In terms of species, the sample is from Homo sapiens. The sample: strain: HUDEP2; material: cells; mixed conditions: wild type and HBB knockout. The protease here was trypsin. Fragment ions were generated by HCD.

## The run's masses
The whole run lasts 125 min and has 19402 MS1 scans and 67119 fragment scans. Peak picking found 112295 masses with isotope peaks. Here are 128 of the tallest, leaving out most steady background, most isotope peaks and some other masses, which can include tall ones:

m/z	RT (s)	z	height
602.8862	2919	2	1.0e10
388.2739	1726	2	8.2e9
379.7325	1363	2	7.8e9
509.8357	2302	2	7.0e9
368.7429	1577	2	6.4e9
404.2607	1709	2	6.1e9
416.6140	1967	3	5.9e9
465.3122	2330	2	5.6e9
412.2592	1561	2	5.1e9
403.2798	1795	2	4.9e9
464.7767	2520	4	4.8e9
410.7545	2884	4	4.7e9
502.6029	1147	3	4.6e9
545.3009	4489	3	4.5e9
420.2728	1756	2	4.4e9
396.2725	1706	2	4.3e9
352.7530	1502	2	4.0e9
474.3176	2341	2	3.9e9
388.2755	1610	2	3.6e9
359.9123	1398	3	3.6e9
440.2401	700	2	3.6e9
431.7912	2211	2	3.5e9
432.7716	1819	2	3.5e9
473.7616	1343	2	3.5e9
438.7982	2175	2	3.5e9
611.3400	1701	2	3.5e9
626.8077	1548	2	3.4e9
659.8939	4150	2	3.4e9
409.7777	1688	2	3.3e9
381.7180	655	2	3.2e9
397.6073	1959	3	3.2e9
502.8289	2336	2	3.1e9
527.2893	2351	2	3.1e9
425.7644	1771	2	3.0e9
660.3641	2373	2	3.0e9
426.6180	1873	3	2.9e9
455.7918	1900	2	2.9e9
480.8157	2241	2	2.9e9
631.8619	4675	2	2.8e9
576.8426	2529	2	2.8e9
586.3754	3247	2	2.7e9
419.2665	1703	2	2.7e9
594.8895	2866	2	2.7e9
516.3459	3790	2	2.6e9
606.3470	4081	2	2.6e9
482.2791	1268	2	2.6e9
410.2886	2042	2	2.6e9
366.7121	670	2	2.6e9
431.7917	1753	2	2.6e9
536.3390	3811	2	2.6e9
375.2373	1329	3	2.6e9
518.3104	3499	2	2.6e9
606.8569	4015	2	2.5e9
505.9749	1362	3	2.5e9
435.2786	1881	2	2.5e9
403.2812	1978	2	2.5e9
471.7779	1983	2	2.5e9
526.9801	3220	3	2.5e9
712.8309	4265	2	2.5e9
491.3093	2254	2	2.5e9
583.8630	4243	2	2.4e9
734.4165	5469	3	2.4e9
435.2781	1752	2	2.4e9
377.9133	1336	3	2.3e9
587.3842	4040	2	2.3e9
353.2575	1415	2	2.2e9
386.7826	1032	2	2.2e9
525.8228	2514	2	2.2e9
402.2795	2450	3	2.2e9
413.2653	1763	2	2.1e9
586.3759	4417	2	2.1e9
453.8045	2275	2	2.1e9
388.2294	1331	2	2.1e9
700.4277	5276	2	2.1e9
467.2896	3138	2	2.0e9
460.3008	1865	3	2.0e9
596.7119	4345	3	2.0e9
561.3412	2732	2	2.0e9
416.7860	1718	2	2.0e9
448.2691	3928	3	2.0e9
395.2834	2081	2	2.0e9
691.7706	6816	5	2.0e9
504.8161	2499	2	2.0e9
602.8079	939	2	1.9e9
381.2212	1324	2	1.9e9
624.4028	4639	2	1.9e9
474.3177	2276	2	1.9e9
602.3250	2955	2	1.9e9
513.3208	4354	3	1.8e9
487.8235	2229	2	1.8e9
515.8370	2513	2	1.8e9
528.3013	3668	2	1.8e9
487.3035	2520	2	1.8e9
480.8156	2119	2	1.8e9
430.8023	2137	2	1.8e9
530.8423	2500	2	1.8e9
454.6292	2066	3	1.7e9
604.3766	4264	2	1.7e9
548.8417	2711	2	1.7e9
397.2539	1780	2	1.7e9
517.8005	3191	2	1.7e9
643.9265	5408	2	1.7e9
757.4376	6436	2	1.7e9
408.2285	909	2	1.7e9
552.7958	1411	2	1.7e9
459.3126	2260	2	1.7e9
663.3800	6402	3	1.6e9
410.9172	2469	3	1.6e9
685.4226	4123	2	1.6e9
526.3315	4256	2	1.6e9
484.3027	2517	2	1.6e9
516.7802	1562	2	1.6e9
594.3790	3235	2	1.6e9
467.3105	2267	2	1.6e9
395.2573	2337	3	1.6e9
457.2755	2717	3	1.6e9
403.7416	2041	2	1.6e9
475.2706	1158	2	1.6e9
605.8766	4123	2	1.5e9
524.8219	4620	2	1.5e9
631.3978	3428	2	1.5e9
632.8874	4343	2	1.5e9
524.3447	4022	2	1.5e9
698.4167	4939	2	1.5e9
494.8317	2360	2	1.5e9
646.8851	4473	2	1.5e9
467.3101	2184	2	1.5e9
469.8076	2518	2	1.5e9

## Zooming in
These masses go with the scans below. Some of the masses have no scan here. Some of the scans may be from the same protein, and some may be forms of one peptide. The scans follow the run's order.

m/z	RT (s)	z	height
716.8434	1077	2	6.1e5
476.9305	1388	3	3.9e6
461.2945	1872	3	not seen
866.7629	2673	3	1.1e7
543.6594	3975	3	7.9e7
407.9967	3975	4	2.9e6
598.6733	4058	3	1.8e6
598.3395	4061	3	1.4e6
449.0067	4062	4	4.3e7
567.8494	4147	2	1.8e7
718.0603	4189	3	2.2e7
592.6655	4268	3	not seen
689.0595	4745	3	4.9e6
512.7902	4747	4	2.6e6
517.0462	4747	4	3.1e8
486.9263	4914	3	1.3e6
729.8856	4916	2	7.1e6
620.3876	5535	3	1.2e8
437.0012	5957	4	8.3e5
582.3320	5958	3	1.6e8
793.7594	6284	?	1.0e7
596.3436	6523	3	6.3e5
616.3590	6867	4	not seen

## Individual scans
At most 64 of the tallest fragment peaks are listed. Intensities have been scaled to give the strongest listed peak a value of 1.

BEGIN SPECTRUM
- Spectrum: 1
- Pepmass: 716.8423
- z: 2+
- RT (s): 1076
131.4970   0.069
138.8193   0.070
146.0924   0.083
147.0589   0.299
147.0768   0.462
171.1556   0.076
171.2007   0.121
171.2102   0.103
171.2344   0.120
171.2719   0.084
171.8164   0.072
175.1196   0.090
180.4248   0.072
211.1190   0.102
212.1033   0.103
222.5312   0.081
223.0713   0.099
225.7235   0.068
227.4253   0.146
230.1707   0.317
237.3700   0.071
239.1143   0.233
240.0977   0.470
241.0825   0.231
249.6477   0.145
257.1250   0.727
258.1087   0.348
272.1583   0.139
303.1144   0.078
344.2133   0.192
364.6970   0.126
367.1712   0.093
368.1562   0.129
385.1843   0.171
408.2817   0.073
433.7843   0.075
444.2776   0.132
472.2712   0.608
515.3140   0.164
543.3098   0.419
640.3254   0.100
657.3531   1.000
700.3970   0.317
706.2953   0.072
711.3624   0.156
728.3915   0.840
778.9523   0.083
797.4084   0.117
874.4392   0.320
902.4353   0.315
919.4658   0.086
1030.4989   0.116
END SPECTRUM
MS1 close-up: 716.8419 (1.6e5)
Assignment: [+229.1629]-NQANAC[+71.0371]QQQQ, 90%
Source protein: Spectrin alpha chain, erythrocytic 1 (SPTA1, P02549)
Fragment annotation: b4 (657.3531), b5 (728.3915), y2-H2O (257.1250), b2 (472.2712), y1 (147.0768), b3 (543.3098), y2-NH3 (258.1087), a6 (874.4392), whole tag (230.1707), a5 (700.3970), b6 (902.4353), b1 (344.2133), y3-H2O (385.1843), a3 (515.3140), b5-NH3 (711.3624), a2 (444.2776), b7 (1030.4989), b4-NH3 (640.3254), int. C[+71.0371]Q (303.1144)

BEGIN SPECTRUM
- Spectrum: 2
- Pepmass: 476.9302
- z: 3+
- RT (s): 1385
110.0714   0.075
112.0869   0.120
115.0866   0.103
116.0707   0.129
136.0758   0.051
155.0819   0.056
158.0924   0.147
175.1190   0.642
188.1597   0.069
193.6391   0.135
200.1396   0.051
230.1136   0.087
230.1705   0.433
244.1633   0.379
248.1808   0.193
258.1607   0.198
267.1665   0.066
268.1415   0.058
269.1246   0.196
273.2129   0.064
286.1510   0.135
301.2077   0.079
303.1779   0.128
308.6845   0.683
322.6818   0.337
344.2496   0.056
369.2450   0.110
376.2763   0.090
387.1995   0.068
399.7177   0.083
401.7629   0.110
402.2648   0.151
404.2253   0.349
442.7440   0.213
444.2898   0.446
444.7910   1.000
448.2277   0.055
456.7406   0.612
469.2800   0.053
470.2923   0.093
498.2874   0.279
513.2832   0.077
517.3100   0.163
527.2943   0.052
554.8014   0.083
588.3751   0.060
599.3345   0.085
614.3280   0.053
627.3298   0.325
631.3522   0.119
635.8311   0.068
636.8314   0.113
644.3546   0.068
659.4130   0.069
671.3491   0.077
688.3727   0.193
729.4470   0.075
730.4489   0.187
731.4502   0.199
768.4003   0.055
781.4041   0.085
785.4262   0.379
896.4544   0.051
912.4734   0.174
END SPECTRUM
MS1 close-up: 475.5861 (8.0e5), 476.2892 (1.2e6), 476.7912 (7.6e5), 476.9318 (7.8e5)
Assignment: [+229.1629]-REEPGNITQR, 99%
Source protein: Spectrin alpha chain, erythrocytic 1 (SPTA1, P02549)
Fragment annotation: y1 (175.1190), b6++ (456.7406), whole tag (230.1705), y7 (785.4262), y3 (404.2253), b3++ (322.6818), b3-NH3 (627.3298), b2-NH3 (498.2874), b2++ (258.1607), int. PGN (269.1246), y6 (688.3727), b6 (912.4734), y4 (517.3100), y1-NH3 (158.0924), b1++ (193.6391), y2-NH3 (286.1510), y2 (303.1779), imm(R-NH3) (112.0869), y5 (631.3522), int. TQ (230.1136), b5-NH3 (781.4041), b5++ (399.7177), b8-H2O++ (554.8014), y6-NH3 (671.3491), b7++ (513.2832), b3 (644.3546), y3-NH3 (387.1995), int. PG (155.0819), b6-NH3++ (448.2277), y7-NH3 (768.4003), y5-NH3 (614.3280), y8-H2O (896.4544)

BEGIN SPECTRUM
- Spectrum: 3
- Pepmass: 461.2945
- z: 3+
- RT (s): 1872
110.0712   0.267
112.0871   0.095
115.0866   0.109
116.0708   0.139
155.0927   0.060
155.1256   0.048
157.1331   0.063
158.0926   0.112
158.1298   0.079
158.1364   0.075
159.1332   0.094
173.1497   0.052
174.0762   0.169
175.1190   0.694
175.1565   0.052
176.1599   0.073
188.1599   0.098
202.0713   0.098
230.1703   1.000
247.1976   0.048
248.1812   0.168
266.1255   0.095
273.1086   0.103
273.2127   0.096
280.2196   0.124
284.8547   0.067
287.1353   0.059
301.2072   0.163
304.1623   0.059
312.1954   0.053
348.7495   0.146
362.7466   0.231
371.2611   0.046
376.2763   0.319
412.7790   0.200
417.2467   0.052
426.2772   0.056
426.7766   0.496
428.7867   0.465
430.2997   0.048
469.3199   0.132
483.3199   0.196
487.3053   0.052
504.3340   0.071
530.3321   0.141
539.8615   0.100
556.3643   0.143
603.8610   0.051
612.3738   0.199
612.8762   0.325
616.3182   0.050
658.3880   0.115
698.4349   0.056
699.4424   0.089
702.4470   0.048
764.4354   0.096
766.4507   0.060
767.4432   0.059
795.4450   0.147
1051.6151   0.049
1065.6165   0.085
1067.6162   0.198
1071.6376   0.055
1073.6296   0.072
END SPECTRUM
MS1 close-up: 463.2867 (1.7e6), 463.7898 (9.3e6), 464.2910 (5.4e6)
Assignment: [+229.1629]-K[+229.1629]HQLLER, 99%
Source protein: Spectrin alpha chain, erythrocytic 1 (SPTA1, P02549)
Fragment annotation: whole tag (230.1703), y1 (175.1190), b3++ (426.7766), imm(H) (110.0712), b2++ (362.7466), b4++ (483.3199), y6 (795.4450), y4 (530.3321), y5 (658.3880), y1-NH3 (158.0926), b5++ (539.8615), imm(R-NH3) (112.0871), y2-NH3 (287.1353), y2 (304.1623), y3 (417.2467)

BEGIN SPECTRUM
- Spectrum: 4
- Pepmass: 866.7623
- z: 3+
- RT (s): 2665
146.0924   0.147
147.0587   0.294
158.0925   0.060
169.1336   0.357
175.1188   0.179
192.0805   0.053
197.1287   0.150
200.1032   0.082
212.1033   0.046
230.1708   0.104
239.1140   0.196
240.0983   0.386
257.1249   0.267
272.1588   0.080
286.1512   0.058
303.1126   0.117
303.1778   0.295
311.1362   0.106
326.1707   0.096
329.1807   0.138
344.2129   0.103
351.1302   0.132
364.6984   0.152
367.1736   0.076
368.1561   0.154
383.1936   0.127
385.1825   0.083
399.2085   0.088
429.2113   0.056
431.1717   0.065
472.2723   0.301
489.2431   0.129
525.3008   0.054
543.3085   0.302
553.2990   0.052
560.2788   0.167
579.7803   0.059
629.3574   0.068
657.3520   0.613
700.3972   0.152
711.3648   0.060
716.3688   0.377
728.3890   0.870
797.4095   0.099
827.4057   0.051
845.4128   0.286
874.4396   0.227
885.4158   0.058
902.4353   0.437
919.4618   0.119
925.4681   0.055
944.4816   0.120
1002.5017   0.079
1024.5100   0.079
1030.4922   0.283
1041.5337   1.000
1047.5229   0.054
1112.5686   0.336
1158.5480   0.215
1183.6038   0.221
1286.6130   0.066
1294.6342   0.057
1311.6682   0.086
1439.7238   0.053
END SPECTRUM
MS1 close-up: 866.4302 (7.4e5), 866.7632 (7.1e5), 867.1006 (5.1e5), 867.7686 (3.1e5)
Assignment: [+229.1629]-NQANAC[+71.0371]QQQQAAPVEGVAGEQR picked at isotope +1, 90%
Source protein: Spectrin alpha chain, erythrocytic 1 (SPTA1, P02549)
Fragment annotation: y10 (1041.5337), b5 (728.3890), b4 (657.3520), b6 (902.4353), y7 (716.3688), int. PV-CO (169.1336), y11 (1112.5686), b3 (543.3085), b2 (472.2723), y2 (303.1778), y8 (845.4128), b7 (1030.4922), int. QQ (257.1249), a6 (874.4396), y12 (1183.6038), b8 (1158.5480), y1 (175.1188), y5 (560.2788), a5 (700.3972), int. PV (197.1287), y4 (489.2431), int. PVEG (383.1936), y9 (944.4816), int. C[+71.0371]Q (303.1126), whole tag (230.1708), b1 (344.2129), int. PVE (326.1707), y13 (1311.6682), int. QQQ (385.1825), int. QA (200.1032), a7 (1002.5017), y10-NH3 (1024.5100), a4 (629.3574), b9 (1286.6130), int. C[+71.0371]QQ (431.1717), y1-NH3 (158.0925), b5-NH3 (711.3648), b6-NH3 (885.4158), y2-NH3 (286.1512), y13-NH3 (1294.6342), b3-H2O (525.3008), y14 (1439.7238), int. PVEGVA (553.2990), y8-H2O (827.4057)

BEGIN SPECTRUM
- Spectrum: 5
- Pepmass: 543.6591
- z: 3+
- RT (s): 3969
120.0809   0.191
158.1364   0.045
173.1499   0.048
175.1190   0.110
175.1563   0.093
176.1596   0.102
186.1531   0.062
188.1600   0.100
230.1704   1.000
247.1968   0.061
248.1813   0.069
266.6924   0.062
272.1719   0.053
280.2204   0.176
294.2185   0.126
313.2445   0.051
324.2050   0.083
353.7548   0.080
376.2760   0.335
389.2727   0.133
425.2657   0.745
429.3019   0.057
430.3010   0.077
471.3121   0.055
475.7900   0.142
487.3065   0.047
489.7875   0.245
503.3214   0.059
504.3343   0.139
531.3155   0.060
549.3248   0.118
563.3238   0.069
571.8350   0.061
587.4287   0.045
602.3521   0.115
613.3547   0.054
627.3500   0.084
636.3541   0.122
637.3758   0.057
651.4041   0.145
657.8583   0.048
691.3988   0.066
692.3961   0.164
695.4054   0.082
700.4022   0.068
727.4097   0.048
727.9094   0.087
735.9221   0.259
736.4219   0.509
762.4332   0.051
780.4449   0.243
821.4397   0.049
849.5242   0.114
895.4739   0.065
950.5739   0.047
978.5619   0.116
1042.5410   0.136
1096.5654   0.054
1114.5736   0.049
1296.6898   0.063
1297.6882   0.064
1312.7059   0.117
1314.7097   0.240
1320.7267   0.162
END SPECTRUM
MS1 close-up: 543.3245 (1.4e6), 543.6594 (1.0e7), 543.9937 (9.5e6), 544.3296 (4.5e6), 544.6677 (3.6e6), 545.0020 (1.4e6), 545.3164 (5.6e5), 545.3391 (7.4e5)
Assignment: [+229.1629]-K[+229.1629]FDEFQK[+229.1629], 99%
Source protein: Spectrin alpha chain, erythrocytic 1 (SPTA1, P02549)
Fragment annotation: whole tag (230.1704), b3++ (425.2657), y1 (376.2760), b4++ (489.7875), y4 (780.4449), imm(F) (120.0809), y3 (651.4041), y2 (504.3343), y6 (1042.5410), b1++ (294.2185), b4 (978.5619), b3 (849.5242), b6++ (627.3500), b5++ (563.3238), y5 (895.4739), y4-H2O (762.4332), a4 (950.5739), y2-NH3 (487.3065), b1 (587.4287)

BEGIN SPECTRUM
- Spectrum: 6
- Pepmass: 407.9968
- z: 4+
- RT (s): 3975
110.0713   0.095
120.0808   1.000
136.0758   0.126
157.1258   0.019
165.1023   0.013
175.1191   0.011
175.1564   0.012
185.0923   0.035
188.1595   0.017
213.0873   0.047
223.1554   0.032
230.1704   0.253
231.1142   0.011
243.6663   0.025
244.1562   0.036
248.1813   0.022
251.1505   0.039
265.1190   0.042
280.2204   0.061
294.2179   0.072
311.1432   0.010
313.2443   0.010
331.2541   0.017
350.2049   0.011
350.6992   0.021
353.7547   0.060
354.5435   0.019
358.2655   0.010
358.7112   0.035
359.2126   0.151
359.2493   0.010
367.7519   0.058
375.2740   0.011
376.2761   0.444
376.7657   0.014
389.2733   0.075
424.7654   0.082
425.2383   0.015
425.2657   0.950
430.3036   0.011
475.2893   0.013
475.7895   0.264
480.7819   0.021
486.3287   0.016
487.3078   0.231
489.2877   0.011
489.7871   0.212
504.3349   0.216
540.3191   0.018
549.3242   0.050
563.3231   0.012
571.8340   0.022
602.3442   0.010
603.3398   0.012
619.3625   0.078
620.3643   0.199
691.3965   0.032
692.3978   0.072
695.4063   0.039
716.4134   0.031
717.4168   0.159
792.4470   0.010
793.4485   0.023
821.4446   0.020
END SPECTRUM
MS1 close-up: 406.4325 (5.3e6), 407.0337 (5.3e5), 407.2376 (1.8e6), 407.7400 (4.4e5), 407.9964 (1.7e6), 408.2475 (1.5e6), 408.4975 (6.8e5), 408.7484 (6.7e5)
The same neutral mass as scan 5, in a different charge state and at about the same time. Shared peaks include scan 5's b1++, b3++, b4++, b5++, y1 and y2.
Assignment: [+229.1629]-K[+229.1629]FDEFQK[+229.1629], 99%
Source protein: Spectrin alpha chain, erythrocytic 1 (SPTA1, P02549)
Fragment annotation: imm(F) (120.0808), b3++ (425.2657), y1 (376.2761), whole tag (230.1704), y2-NH3 (487.3078), y2 (504.3349), b4++ (489.7871), b1++ (294.2179), b2++ (367.7519), y2-NH3++ (244.1562), b4-H2O++ (480.7819), b5++ (563.3231), y1-NH3 (359.2493), y1-H2O (358.2655)

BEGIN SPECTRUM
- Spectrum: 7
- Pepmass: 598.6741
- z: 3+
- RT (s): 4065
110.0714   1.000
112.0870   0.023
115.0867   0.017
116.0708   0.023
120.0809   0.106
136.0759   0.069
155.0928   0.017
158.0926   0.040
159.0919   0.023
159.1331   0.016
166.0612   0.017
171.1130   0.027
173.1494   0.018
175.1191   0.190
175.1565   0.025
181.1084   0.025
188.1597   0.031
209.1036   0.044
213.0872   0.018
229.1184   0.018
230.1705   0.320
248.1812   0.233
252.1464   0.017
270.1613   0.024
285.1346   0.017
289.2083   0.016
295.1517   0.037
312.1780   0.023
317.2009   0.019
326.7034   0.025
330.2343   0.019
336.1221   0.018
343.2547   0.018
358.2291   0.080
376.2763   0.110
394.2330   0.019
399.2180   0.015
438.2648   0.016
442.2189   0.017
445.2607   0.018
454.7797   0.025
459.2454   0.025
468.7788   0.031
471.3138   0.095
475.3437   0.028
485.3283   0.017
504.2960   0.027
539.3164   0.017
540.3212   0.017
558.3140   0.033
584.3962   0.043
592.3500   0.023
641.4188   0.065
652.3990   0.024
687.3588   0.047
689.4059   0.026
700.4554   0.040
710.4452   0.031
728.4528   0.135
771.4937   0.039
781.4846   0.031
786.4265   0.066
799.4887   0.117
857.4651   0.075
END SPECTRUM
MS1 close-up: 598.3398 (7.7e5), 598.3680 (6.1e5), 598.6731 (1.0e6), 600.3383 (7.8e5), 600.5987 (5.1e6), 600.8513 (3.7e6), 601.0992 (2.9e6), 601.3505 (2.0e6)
Assignment: [+229.1629]-QLLGSAHAVEVFHR picked at isotope +1, 99%
Source protein: Spectrin alpha chain, erythrocytic 1 (SPTA1, P02549)
Fragment annotation: imm(H) (110.0714), whole tag (230.1705), y1 (175.1191), b5 (728.4528), b6 (799.4887), imm(F) (120.0809), b2 (471.3138), b1 (358.2291), y7 (857.4651), y6 (786.4265), b4 (641.4188), y5 (687.3588), int. AH (209.1036), b3 (584.3962), y1-NH3 (158.0926), a5 (700.4554), a6 (771.4937), y2-NH3 (295.1517), y4 (558.3140), b6-H2O (781.4846), b5-H2O (710.4452), b7++ (468.7788), int. LG (171.1130), b8++ (504.2960), int. AH-CO (181.1084), y3 (459.2454), y2 (312.1780), imm(R-NH3) (112.0870), a1 (330.2343), int. VE (229.1184), int. FH (285.1346), y3-NH3 (442.2189)

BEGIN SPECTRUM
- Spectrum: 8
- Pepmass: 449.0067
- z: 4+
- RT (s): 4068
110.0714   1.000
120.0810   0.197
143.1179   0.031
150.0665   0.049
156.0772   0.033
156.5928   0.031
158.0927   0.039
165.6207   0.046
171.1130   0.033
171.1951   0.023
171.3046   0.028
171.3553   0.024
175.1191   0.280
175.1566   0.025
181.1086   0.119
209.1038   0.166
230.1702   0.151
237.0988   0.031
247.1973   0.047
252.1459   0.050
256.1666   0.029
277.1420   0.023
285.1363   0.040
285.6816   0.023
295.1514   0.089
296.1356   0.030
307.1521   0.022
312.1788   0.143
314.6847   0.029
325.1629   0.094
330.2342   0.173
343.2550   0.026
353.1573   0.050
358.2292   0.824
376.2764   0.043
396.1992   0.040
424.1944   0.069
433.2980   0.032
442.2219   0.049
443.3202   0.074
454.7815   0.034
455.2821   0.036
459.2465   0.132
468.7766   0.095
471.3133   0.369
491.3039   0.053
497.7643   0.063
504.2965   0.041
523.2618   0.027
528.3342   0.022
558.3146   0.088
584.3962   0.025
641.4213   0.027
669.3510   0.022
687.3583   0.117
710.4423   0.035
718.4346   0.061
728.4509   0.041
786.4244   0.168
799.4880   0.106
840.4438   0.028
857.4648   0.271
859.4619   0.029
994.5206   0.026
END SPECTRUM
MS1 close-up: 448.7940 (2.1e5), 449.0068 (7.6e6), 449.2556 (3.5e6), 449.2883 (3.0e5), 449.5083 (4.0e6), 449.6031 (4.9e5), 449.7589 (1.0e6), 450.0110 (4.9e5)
Assignment: [+229.1629]-QLLGSAHAVEVFHR, 99%
Source protein: Spectrin alpha chain, erythrocytic 1 (SPTA1, P02549)
Fragment annotation: imm(H) (110.0714), b1 (358.2292), b2 (471.3133), y1 (175.1191), y7 (857.4648), imm(F) (120.0810), a1 (330.2342), y6 (786.4244), int. AH (209.1038), whole tag (230.1702), y2 (312.1788), y3 (459.2465), int. AH-CO (181.1086), y5 (687.3583), b6 (799.4880), b7++ (468.7766), y2-NH3 (295.1514), y4 (558.3146), a2 (443.3202), y8++ (497.7643), int. GSAH (353.1573), y3-NH3 (442.2219), b8++ (504.2965), b5 (728.4509), int. FH (285.1363), y1-NH3 (158.0927), b5-H2O (710.4423), int. LG (171.1130), int. LG-CO (143.1179), y2++ (156.5928), int. SAH (296.1356), y7-NH3 (840.4438), b4 (641.4213), y8 (994.5206), b3 (584.3962), y5-H2O (669.3510)

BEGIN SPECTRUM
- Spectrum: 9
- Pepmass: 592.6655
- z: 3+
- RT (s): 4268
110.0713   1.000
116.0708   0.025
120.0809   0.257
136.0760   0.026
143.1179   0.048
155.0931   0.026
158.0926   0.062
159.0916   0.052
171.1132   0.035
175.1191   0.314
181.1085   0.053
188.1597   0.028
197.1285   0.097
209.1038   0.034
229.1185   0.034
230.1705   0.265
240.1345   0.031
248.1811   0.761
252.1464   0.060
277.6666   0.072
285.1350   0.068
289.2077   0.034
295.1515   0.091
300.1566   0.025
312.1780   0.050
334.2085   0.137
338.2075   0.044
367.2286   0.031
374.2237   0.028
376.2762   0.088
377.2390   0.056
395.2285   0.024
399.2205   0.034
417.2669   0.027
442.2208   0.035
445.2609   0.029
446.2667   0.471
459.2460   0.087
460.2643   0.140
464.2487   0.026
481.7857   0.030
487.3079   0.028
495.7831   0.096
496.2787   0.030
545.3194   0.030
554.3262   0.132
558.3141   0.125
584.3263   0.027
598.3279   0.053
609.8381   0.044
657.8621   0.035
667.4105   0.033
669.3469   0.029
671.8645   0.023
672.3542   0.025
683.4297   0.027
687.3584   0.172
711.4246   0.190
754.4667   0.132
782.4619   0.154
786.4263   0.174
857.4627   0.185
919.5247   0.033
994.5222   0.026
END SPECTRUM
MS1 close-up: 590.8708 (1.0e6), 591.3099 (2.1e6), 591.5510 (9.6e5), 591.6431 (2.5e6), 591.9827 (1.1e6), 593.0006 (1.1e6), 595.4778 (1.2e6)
Relative to scan 8, this peptide measures about 17.02 Da lighter. Shared peaks include that scan's y1, y2, y3, y4, y5, y6, y7 and y8. Shifted by that mass, divided by the ion's charge: that scan's b5 to 711.4246, b6 to 782.4619, b7++ to 460.2643, b8++ to 495.7831.
Assignment: [+229.1629]-Q[-17.0265]LLGSAHAVEVFHR, 70%; or other, 30%
Source protein: Spectrin alpha chain, erythrocytic 1 (SPTA1, P02549), if the peptide is right
Fragment annotation: imm(H) (110.0713), y1 (175.1191), whole tag (230.1705), imm(F) (120.0809), b5 (711.4246), y7 (857.4627), y6 (786.4263), y5 (687.3584), b6 (782.4619), b7++ (460.2643), a6 (754.4667), y4 (558.3141), b8++ (495.7831), y2-NH3 (295.1515), y3 (459.2460), int. FH (285.1350), y1-NH3 (158.0926), int. AH-CO (181.1085), y2 (312.1780), int. LG-CO (143.1179), b10++ (609.8381), y3-NH3 (442.2208), int. LG (171.1132), int. AH (209.1038), int. VE (229.1185), b7 (919.5247), b9++ (545.3194), y5-H2O (669.3469), a5 (683.4297), y8 (994.5222), int. AVE (300.1566)

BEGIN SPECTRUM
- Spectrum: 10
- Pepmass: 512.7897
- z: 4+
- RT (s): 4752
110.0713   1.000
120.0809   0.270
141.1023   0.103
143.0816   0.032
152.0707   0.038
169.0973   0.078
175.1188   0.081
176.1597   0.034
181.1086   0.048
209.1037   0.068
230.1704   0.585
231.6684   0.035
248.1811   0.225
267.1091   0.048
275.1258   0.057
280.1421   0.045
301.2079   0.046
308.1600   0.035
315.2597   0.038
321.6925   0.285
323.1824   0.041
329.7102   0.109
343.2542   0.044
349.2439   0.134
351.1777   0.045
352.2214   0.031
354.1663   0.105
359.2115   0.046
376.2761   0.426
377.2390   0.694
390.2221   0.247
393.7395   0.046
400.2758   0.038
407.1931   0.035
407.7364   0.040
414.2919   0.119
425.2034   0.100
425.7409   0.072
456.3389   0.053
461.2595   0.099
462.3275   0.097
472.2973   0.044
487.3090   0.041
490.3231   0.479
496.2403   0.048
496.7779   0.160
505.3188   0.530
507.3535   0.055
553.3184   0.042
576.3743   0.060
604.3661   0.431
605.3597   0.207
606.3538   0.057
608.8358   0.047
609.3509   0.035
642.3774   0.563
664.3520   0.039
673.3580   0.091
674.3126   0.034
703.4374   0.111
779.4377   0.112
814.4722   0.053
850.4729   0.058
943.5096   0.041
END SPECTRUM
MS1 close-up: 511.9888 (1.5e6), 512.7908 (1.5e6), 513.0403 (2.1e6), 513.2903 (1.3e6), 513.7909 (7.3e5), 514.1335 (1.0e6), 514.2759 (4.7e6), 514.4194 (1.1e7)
Assignment: [+229.1629]-FLNVQ[-17.0265]ELAAAHHEK[+229.1629], 75%; or other, 25%
Source protein: Spectrin alpha chain, erythrocytic 1 (SPTA1, P02549), if the peptide is right
Fragment annotation: imm(H) (110.0713), b1 (377.2390), whole tag (230.1704), y3 (642.3774), y2 (505.3188), b2 (490.3231), b3 (604.3661), y1 (376.2761), y3++ (321.6925), imm(F) (120.0809), y4++ (390.2221), y7++ (496.7779), a1 (349.2439), y4 (779.4377), b4 (703.4374), int. Q[-17.0265]EL (354.1663), int. Q[-17.0265]ELA (425.2034), y6++ (461.2595), a2 (462.3275), y10++ (673.3580), y5++ (425.7409), int. AH (209.1037), a3 (576.3743), y5 (850.4729), int. HH (275.1258), b5 (814.4722), int. HE (267.1091), int. AH-CO (181.1086), y9-H2O++ (608.8358), int. AAH (280.1421), int. AAAH (351.1777), y8++ (553.3184), y2-H2O (487.3090), b6 (943.5096), y10-H2O++ (664.3520), int. AA (143.0816)

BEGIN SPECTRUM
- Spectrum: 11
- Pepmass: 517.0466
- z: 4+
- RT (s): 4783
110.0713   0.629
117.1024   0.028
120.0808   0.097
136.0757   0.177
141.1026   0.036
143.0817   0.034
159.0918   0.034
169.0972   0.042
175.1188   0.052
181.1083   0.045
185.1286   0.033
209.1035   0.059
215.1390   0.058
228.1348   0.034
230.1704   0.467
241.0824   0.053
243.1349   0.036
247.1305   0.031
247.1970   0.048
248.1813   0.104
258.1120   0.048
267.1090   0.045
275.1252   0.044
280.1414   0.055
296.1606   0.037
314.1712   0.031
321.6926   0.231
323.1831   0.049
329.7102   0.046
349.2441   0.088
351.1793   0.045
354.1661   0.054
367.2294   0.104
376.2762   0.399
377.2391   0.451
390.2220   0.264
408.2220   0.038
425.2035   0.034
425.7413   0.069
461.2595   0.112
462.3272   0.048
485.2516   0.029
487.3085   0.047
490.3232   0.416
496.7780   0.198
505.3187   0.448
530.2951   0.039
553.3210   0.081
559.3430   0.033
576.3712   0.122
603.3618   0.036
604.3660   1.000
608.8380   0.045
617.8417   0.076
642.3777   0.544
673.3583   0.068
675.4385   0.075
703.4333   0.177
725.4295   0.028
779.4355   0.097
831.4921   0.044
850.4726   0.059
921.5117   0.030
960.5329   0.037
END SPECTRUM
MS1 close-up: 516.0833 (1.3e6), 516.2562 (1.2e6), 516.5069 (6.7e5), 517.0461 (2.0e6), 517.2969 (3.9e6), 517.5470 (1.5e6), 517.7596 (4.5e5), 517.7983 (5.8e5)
Assignment: [+229.1629]-FLNVQELAAAHHEK[+229.1629], 99%
Source protein: Spectrin alpha chain, erythrocytic 1 (SPTA1, P02549)
Fragment annotation: b3 (604.3660), imm(H) (110.0713), y3 (642.3777), whole tag (230.1704), b1 (377.2391), y2 (505.3187), b2 (490.3232), y1 (376.2762), y4++ (390.2220), y3++ (321.6926), y7++ (496.7780), b4 (703.4333), a3 (576.3712), y6++ (461.2595), y4 (779.4355), imm(F) (120.0808), a1 (349.2441), y8++ (553.3210), y9++ (617.8417), a4 (675.4385), y5++ (425.7413), y10-NH3++ (673.3583), int. AH (209.1035), y5 (850.4726), int. EL-CO (215.1390), int. AAH (280.1414), a2 (462.3272), y2-H2O (487.3085), int. AH-CO (181.1083), int. HE (267.1090), int. AAAH (351.1793), y9-H2O++ (608.8380), b5 (831.4921), int. HH (275.1252), int. ELA-H2O (296.1606), b6 (960.5329), int. EL (243.1349), int. AA (143.0817), int. LN (228.1348), int. LA (185.1286), int. ELA (314.1712), int. HH-CO (247.1305), y6 (921.5117)

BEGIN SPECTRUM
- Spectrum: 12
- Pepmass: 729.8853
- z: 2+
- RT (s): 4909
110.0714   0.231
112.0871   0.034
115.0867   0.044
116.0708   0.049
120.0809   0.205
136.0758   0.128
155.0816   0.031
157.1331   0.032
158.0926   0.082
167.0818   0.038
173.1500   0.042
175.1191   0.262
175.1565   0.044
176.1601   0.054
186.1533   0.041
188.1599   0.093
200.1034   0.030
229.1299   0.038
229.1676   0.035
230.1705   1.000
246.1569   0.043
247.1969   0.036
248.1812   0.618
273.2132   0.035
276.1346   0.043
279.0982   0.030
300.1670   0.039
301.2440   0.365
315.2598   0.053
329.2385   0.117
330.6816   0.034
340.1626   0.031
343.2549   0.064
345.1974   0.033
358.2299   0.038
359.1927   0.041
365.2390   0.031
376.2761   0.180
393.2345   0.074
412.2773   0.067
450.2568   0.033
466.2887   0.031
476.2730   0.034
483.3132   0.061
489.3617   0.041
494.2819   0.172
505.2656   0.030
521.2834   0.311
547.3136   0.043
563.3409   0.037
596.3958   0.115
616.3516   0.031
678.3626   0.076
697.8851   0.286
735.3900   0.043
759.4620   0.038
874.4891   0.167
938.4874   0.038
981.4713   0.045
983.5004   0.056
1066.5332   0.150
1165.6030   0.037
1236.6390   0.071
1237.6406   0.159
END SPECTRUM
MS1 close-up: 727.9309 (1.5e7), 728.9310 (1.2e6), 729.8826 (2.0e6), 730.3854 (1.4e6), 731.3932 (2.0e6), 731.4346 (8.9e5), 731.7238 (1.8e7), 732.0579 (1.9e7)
Assignment: [+229.1629]-VM[+15.9949]ALYDFQAR, 99%
Source protein: Spectrin alpha chain, erythrocytic 1 (SPTA1, P02549)
Fragment annotation: whole tag (230.1705), a1 (301.2440), y4 (521.2834), prec-CH4SO++ (697.8851), y1 (175.1191), imm(F) (120.0809), b6-CH4SO (874.4891), y9-CH4SO (1066.5332), imm(Y) (136.0758), b1 (329.2385), b4-CH4SO (596.3958), y1-NH3 (158.0926), b2-CH4SO (412.2773), b3-CH4SO (483.3132), y8 (983.5004), y2 (246.1569), b3 (547.3136), y2-NH3 (229.1299), b6 (938.4874), b5-CH4SO (759.4620), b2 (476.2730), imm(R-NH3) (112.0871)

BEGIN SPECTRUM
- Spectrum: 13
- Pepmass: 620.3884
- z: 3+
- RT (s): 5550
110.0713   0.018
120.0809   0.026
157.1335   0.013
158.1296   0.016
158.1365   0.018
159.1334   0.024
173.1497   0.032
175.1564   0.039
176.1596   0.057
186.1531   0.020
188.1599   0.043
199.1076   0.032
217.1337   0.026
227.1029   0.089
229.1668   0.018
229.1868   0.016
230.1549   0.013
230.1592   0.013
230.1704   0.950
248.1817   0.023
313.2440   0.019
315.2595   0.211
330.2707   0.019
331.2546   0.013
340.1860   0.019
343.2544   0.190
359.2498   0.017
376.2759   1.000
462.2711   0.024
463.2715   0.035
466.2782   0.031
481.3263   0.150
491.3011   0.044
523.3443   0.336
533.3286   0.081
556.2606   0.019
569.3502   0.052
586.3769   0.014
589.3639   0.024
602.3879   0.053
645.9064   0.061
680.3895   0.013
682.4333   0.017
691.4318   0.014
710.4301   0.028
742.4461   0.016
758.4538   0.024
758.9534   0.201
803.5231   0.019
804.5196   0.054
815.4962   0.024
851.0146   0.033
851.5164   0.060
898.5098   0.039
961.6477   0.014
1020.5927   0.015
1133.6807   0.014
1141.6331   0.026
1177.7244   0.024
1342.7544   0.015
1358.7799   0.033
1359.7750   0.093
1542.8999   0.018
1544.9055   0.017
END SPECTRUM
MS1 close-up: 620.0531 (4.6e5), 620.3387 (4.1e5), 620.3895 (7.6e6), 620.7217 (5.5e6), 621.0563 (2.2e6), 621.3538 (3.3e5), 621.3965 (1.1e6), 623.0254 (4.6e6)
Assignment: [+229.1629]-LPEITDLK[+229.1629]DK[+229.1629], 99%
Source protein: Spectrin alpha chain, erythrocytic 1 (SPTA1, P02549)
Fragment annotation: y1 (376.2759), whole tag (230.1704), a1 (315.2595), y9++ (758.9534), b1 (343.2544), y4++ (481.3263), int. PE (227.1029), y7++ (645.9064), b3 (569.3502), y2 (491.3011), b6 (898.5098), int. PE-CO (199.1076), y8++ (710.4301), y6 (1177.7244), y6++ (589.3639), int. PEITD (556.2606), int. PEI (340.1860), b4 (682.4333), y1-NH3 (359.2498), b9++ (742.4461), int. DLK[+229.1629] (586.3769), y4 (961.6477)

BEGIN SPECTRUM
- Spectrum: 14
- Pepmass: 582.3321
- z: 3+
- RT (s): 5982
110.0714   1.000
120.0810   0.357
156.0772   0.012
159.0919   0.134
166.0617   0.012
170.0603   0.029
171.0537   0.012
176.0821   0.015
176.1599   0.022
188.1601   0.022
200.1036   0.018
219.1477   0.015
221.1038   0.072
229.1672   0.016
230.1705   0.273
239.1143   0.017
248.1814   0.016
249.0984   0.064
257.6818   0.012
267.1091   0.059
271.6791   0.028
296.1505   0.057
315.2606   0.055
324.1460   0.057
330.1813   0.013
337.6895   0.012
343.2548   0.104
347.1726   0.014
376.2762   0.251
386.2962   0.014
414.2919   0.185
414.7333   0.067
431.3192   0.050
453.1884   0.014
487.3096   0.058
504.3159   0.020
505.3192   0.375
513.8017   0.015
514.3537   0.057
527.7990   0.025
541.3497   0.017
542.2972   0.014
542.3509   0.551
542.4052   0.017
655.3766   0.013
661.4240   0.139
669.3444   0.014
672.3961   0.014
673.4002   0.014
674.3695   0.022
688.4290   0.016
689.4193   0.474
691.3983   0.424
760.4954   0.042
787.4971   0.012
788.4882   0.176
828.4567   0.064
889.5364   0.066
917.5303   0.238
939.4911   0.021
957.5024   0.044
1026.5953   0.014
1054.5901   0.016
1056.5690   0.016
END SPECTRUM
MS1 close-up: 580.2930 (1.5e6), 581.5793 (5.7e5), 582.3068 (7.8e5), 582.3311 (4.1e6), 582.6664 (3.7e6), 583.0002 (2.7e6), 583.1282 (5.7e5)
Assignment: [+229.1629]-LAQFVEHWEK[+229.1629], 99%
Source protein: Spectrin alpha chain, erythrocytic 1 (SPTA1, P02549)
Fragment annotation: imm(H) (110.0714), b3 (542.3509), b4 (689.4193), y3 (691.3983), y2 (505.3192), imm(F) (120.0810), whole tag (230.1705), y1 (376.2762), b6 (917.5303), b2 (414.2919), b5 (788.4882), a4 (661.4240), imm(W) (159.0919), b1 (343.2548), y4++ (414.7333), a6 (889.5364), y4 (828.4567), int. EH-H2O (249.0984), int. EH (267.1091), y2-H2O (487.3096), int. HW (324.1460), int. HW-CO (296.1505), a3 (514.3537), a1 (315.2606), y5 (957.5024), a5 (760.4954), b7++ (527.7990), y3-NH3 (674.3695), y5-H2O (939.4911), int. AQ (200.1036), int. EH-CO (239.1143), y6 (1056.5690), b7 (1054.5901), a7 (1026.5953), a2 (386.2962), int. EHW (453.1884), int. AQF (347.1726), b4-NH3 (672.3961), y3-NH3++ (337.6895)

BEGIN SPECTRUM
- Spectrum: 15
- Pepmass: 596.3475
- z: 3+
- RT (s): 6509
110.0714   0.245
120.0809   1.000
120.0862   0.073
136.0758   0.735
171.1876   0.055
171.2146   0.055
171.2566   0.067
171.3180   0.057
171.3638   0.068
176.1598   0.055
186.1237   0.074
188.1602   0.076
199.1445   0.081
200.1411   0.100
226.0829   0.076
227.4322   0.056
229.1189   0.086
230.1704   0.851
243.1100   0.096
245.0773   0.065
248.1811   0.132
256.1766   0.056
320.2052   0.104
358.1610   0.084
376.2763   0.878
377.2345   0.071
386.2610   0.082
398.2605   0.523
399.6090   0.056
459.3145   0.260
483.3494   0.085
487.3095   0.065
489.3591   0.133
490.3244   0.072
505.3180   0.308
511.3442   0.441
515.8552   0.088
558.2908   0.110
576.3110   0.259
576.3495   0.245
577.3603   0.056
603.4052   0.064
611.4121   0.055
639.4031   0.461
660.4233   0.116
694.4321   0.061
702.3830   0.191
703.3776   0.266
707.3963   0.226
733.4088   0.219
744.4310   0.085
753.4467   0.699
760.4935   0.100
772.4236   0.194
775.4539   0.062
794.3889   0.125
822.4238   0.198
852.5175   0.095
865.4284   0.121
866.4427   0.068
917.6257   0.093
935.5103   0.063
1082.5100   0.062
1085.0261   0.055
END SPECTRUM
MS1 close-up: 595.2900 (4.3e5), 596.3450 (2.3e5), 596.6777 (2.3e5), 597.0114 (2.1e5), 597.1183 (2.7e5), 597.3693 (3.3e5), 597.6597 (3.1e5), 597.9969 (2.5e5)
Assignment: [+229.1629]-PAIQNVLDMAEK[+229.1629], 90%
Source protein: Spectrin alpha chain, erythrocytic 1 (SPTA1, P02549)
Fragment annotation: y1 (376.2763), whole tag (230.1704), b5 (753.4467), b2 (398.2605), b4 (639.4031), b3 (511.3442), y2 (505.3180), y4 (707.3963), y5 (822.4238), b6 (852.5175), a3 (483.3494), y2-H2O (487.3095), y6 (935.5103), a4 (611.4121)

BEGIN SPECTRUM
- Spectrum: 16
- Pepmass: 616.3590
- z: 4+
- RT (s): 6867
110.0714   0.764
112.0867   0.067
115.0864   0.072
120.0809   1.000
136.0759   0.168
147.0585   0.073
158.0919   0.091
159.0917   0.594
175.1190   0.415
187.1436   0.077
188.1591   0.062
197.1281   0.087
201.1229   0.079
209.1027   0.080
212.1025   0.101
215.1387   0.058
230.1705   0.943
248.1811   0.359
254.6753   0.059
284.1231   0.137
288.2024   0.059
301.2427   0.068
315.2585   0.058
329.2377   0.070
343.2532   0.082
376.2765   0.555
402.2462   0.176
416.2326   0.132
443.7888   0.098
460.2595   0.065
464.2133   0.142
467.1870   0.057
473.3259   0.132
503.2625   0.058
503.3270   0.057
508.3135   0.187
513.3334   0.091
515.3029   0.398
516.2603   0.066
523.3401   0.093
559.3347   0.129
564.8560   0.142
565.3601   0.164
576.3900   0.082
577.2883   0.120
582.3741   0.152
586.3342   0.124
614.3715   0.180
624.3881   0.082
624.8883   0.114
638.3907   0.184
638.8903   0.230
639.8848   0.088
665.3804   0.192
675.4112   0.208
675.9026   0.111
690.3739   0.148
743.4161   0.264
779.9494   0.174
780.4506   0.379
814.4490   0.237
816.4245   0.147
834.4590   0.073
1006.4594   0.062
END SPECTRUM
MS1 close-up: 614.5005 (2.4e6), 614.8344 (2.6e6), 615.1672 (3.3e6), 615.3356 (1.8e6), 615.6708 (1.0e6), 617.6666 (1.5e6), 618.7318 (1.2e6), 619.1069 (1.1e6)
Assignment: [+229.1629]-ADVVEAWIADK[+229.1629]ETSLK[+229.1629], 99%
Source protein: Spectrin alpha chain, erythrocytic 1 (SPTA1, P02549)
Fragment annotation: whole tag (230.1705), imm(W) (159.0917), y1 (376.2765), b3 (515.3029), b5 (743.4161), b6 (814.4490), y8++ (675.4112), b4 (614.3715), y6++ (582.3741), b2 (416.2326), y7++ (639.8848), y3 (576.3900)

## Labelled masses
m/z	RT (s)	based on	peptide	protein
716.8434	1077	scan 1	[+229.1629]-NQANAC[+71.0371]QQQQ	SPTA1
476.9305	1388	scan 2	[+229.1629]-REEPGNITQR	SPTA1
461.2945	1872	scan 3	[+229.1629]-K[+229.1629]HQLLER	SPTA1
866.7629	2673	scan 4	[+229.1629]-NQANAC[+71.0371]QQQQAAPVEGVAGEQR picked at isotope +1	SPTA1
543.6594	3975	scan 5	[+229.1629]-K[+229.1629]FDEFQK[+229.1629]	SPTA1
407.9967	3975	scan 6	[+229.1629]-K[+229.1629]FDEFQK[+229.1629]	SPTA1
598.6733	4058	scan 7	[+229.1629]-QLLGSAHAVEVFHR picked at isotope +1	SPTA1
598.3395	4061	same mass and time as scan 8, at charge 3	[+229.1629]-QLLGSAHAVEVFHR	SPTA1
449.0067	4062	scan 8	[+229.1629]-QLLGSAHAVEVFHR	SPTA1
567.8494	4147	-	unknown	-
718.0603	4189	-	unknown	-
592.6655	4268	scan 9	[+229.1629]-Q[-17.0265]LLGSAHAVEVFHR (uncertain)	SPTA1, if the peptide is right
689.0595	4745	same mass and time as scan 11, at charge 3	[+229.1629]-FLNVQELAAAHHEK[+229.1629]	SPTA1
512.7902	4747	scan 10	[+229.1629]-FLNVQ[-17.0265]ELAAAHHEK[+229.1629] (uncertain)	SPTA1, if the peptide is right
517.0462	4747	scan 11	[+229.1629]-FLNVQELAAAHHEK[+229.1629]	SPTA1
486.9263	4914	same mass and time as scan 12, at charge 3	[+229.1629]-VM[+15.9949]ALYDFQAR	SPTA1
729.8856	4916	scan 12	[+229.1629]-VM[+15.9949]ALYDFQAR	SPTA1
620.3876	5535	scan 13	[+229.1629]-LPEITDLK[+229.1629]DK[+229.1629]	SPTA1
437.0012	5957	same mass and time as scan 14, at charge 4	[+229.1629]-LAQFVEHWEK[+229.1629]	SPTA1
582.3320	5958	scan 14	[+229.1629]-LAQFVEHWEK[+229.1629]	SPTA1
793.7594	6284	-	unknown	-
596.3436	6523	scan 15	[+229.1629]-PAIQNVLDMAEK[+229.1629]	SPTA1
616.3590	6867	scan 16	[+229.1629]-ADVVEAWIADK[+229.1629]ETSLK[+229.1629]	SPTA1

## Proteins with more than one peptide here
- Scans 1, 2, 3, 4, 5, 6, 7, 8, 11, 12, 13, 14, 15 and 16: 12 peptides of Spectrin alpha chain, erythrocytic 1 (SPTA1, P02549). These scans cover residues 960-991, 1047-1056, 1119-1125, 1177-1190, 1648-1654, 1695-1708, 1767-1778, 1794-1803, 1937-1952 and 1985-1994 of its 2419 residues. Scans 9 and 10 may belong here too.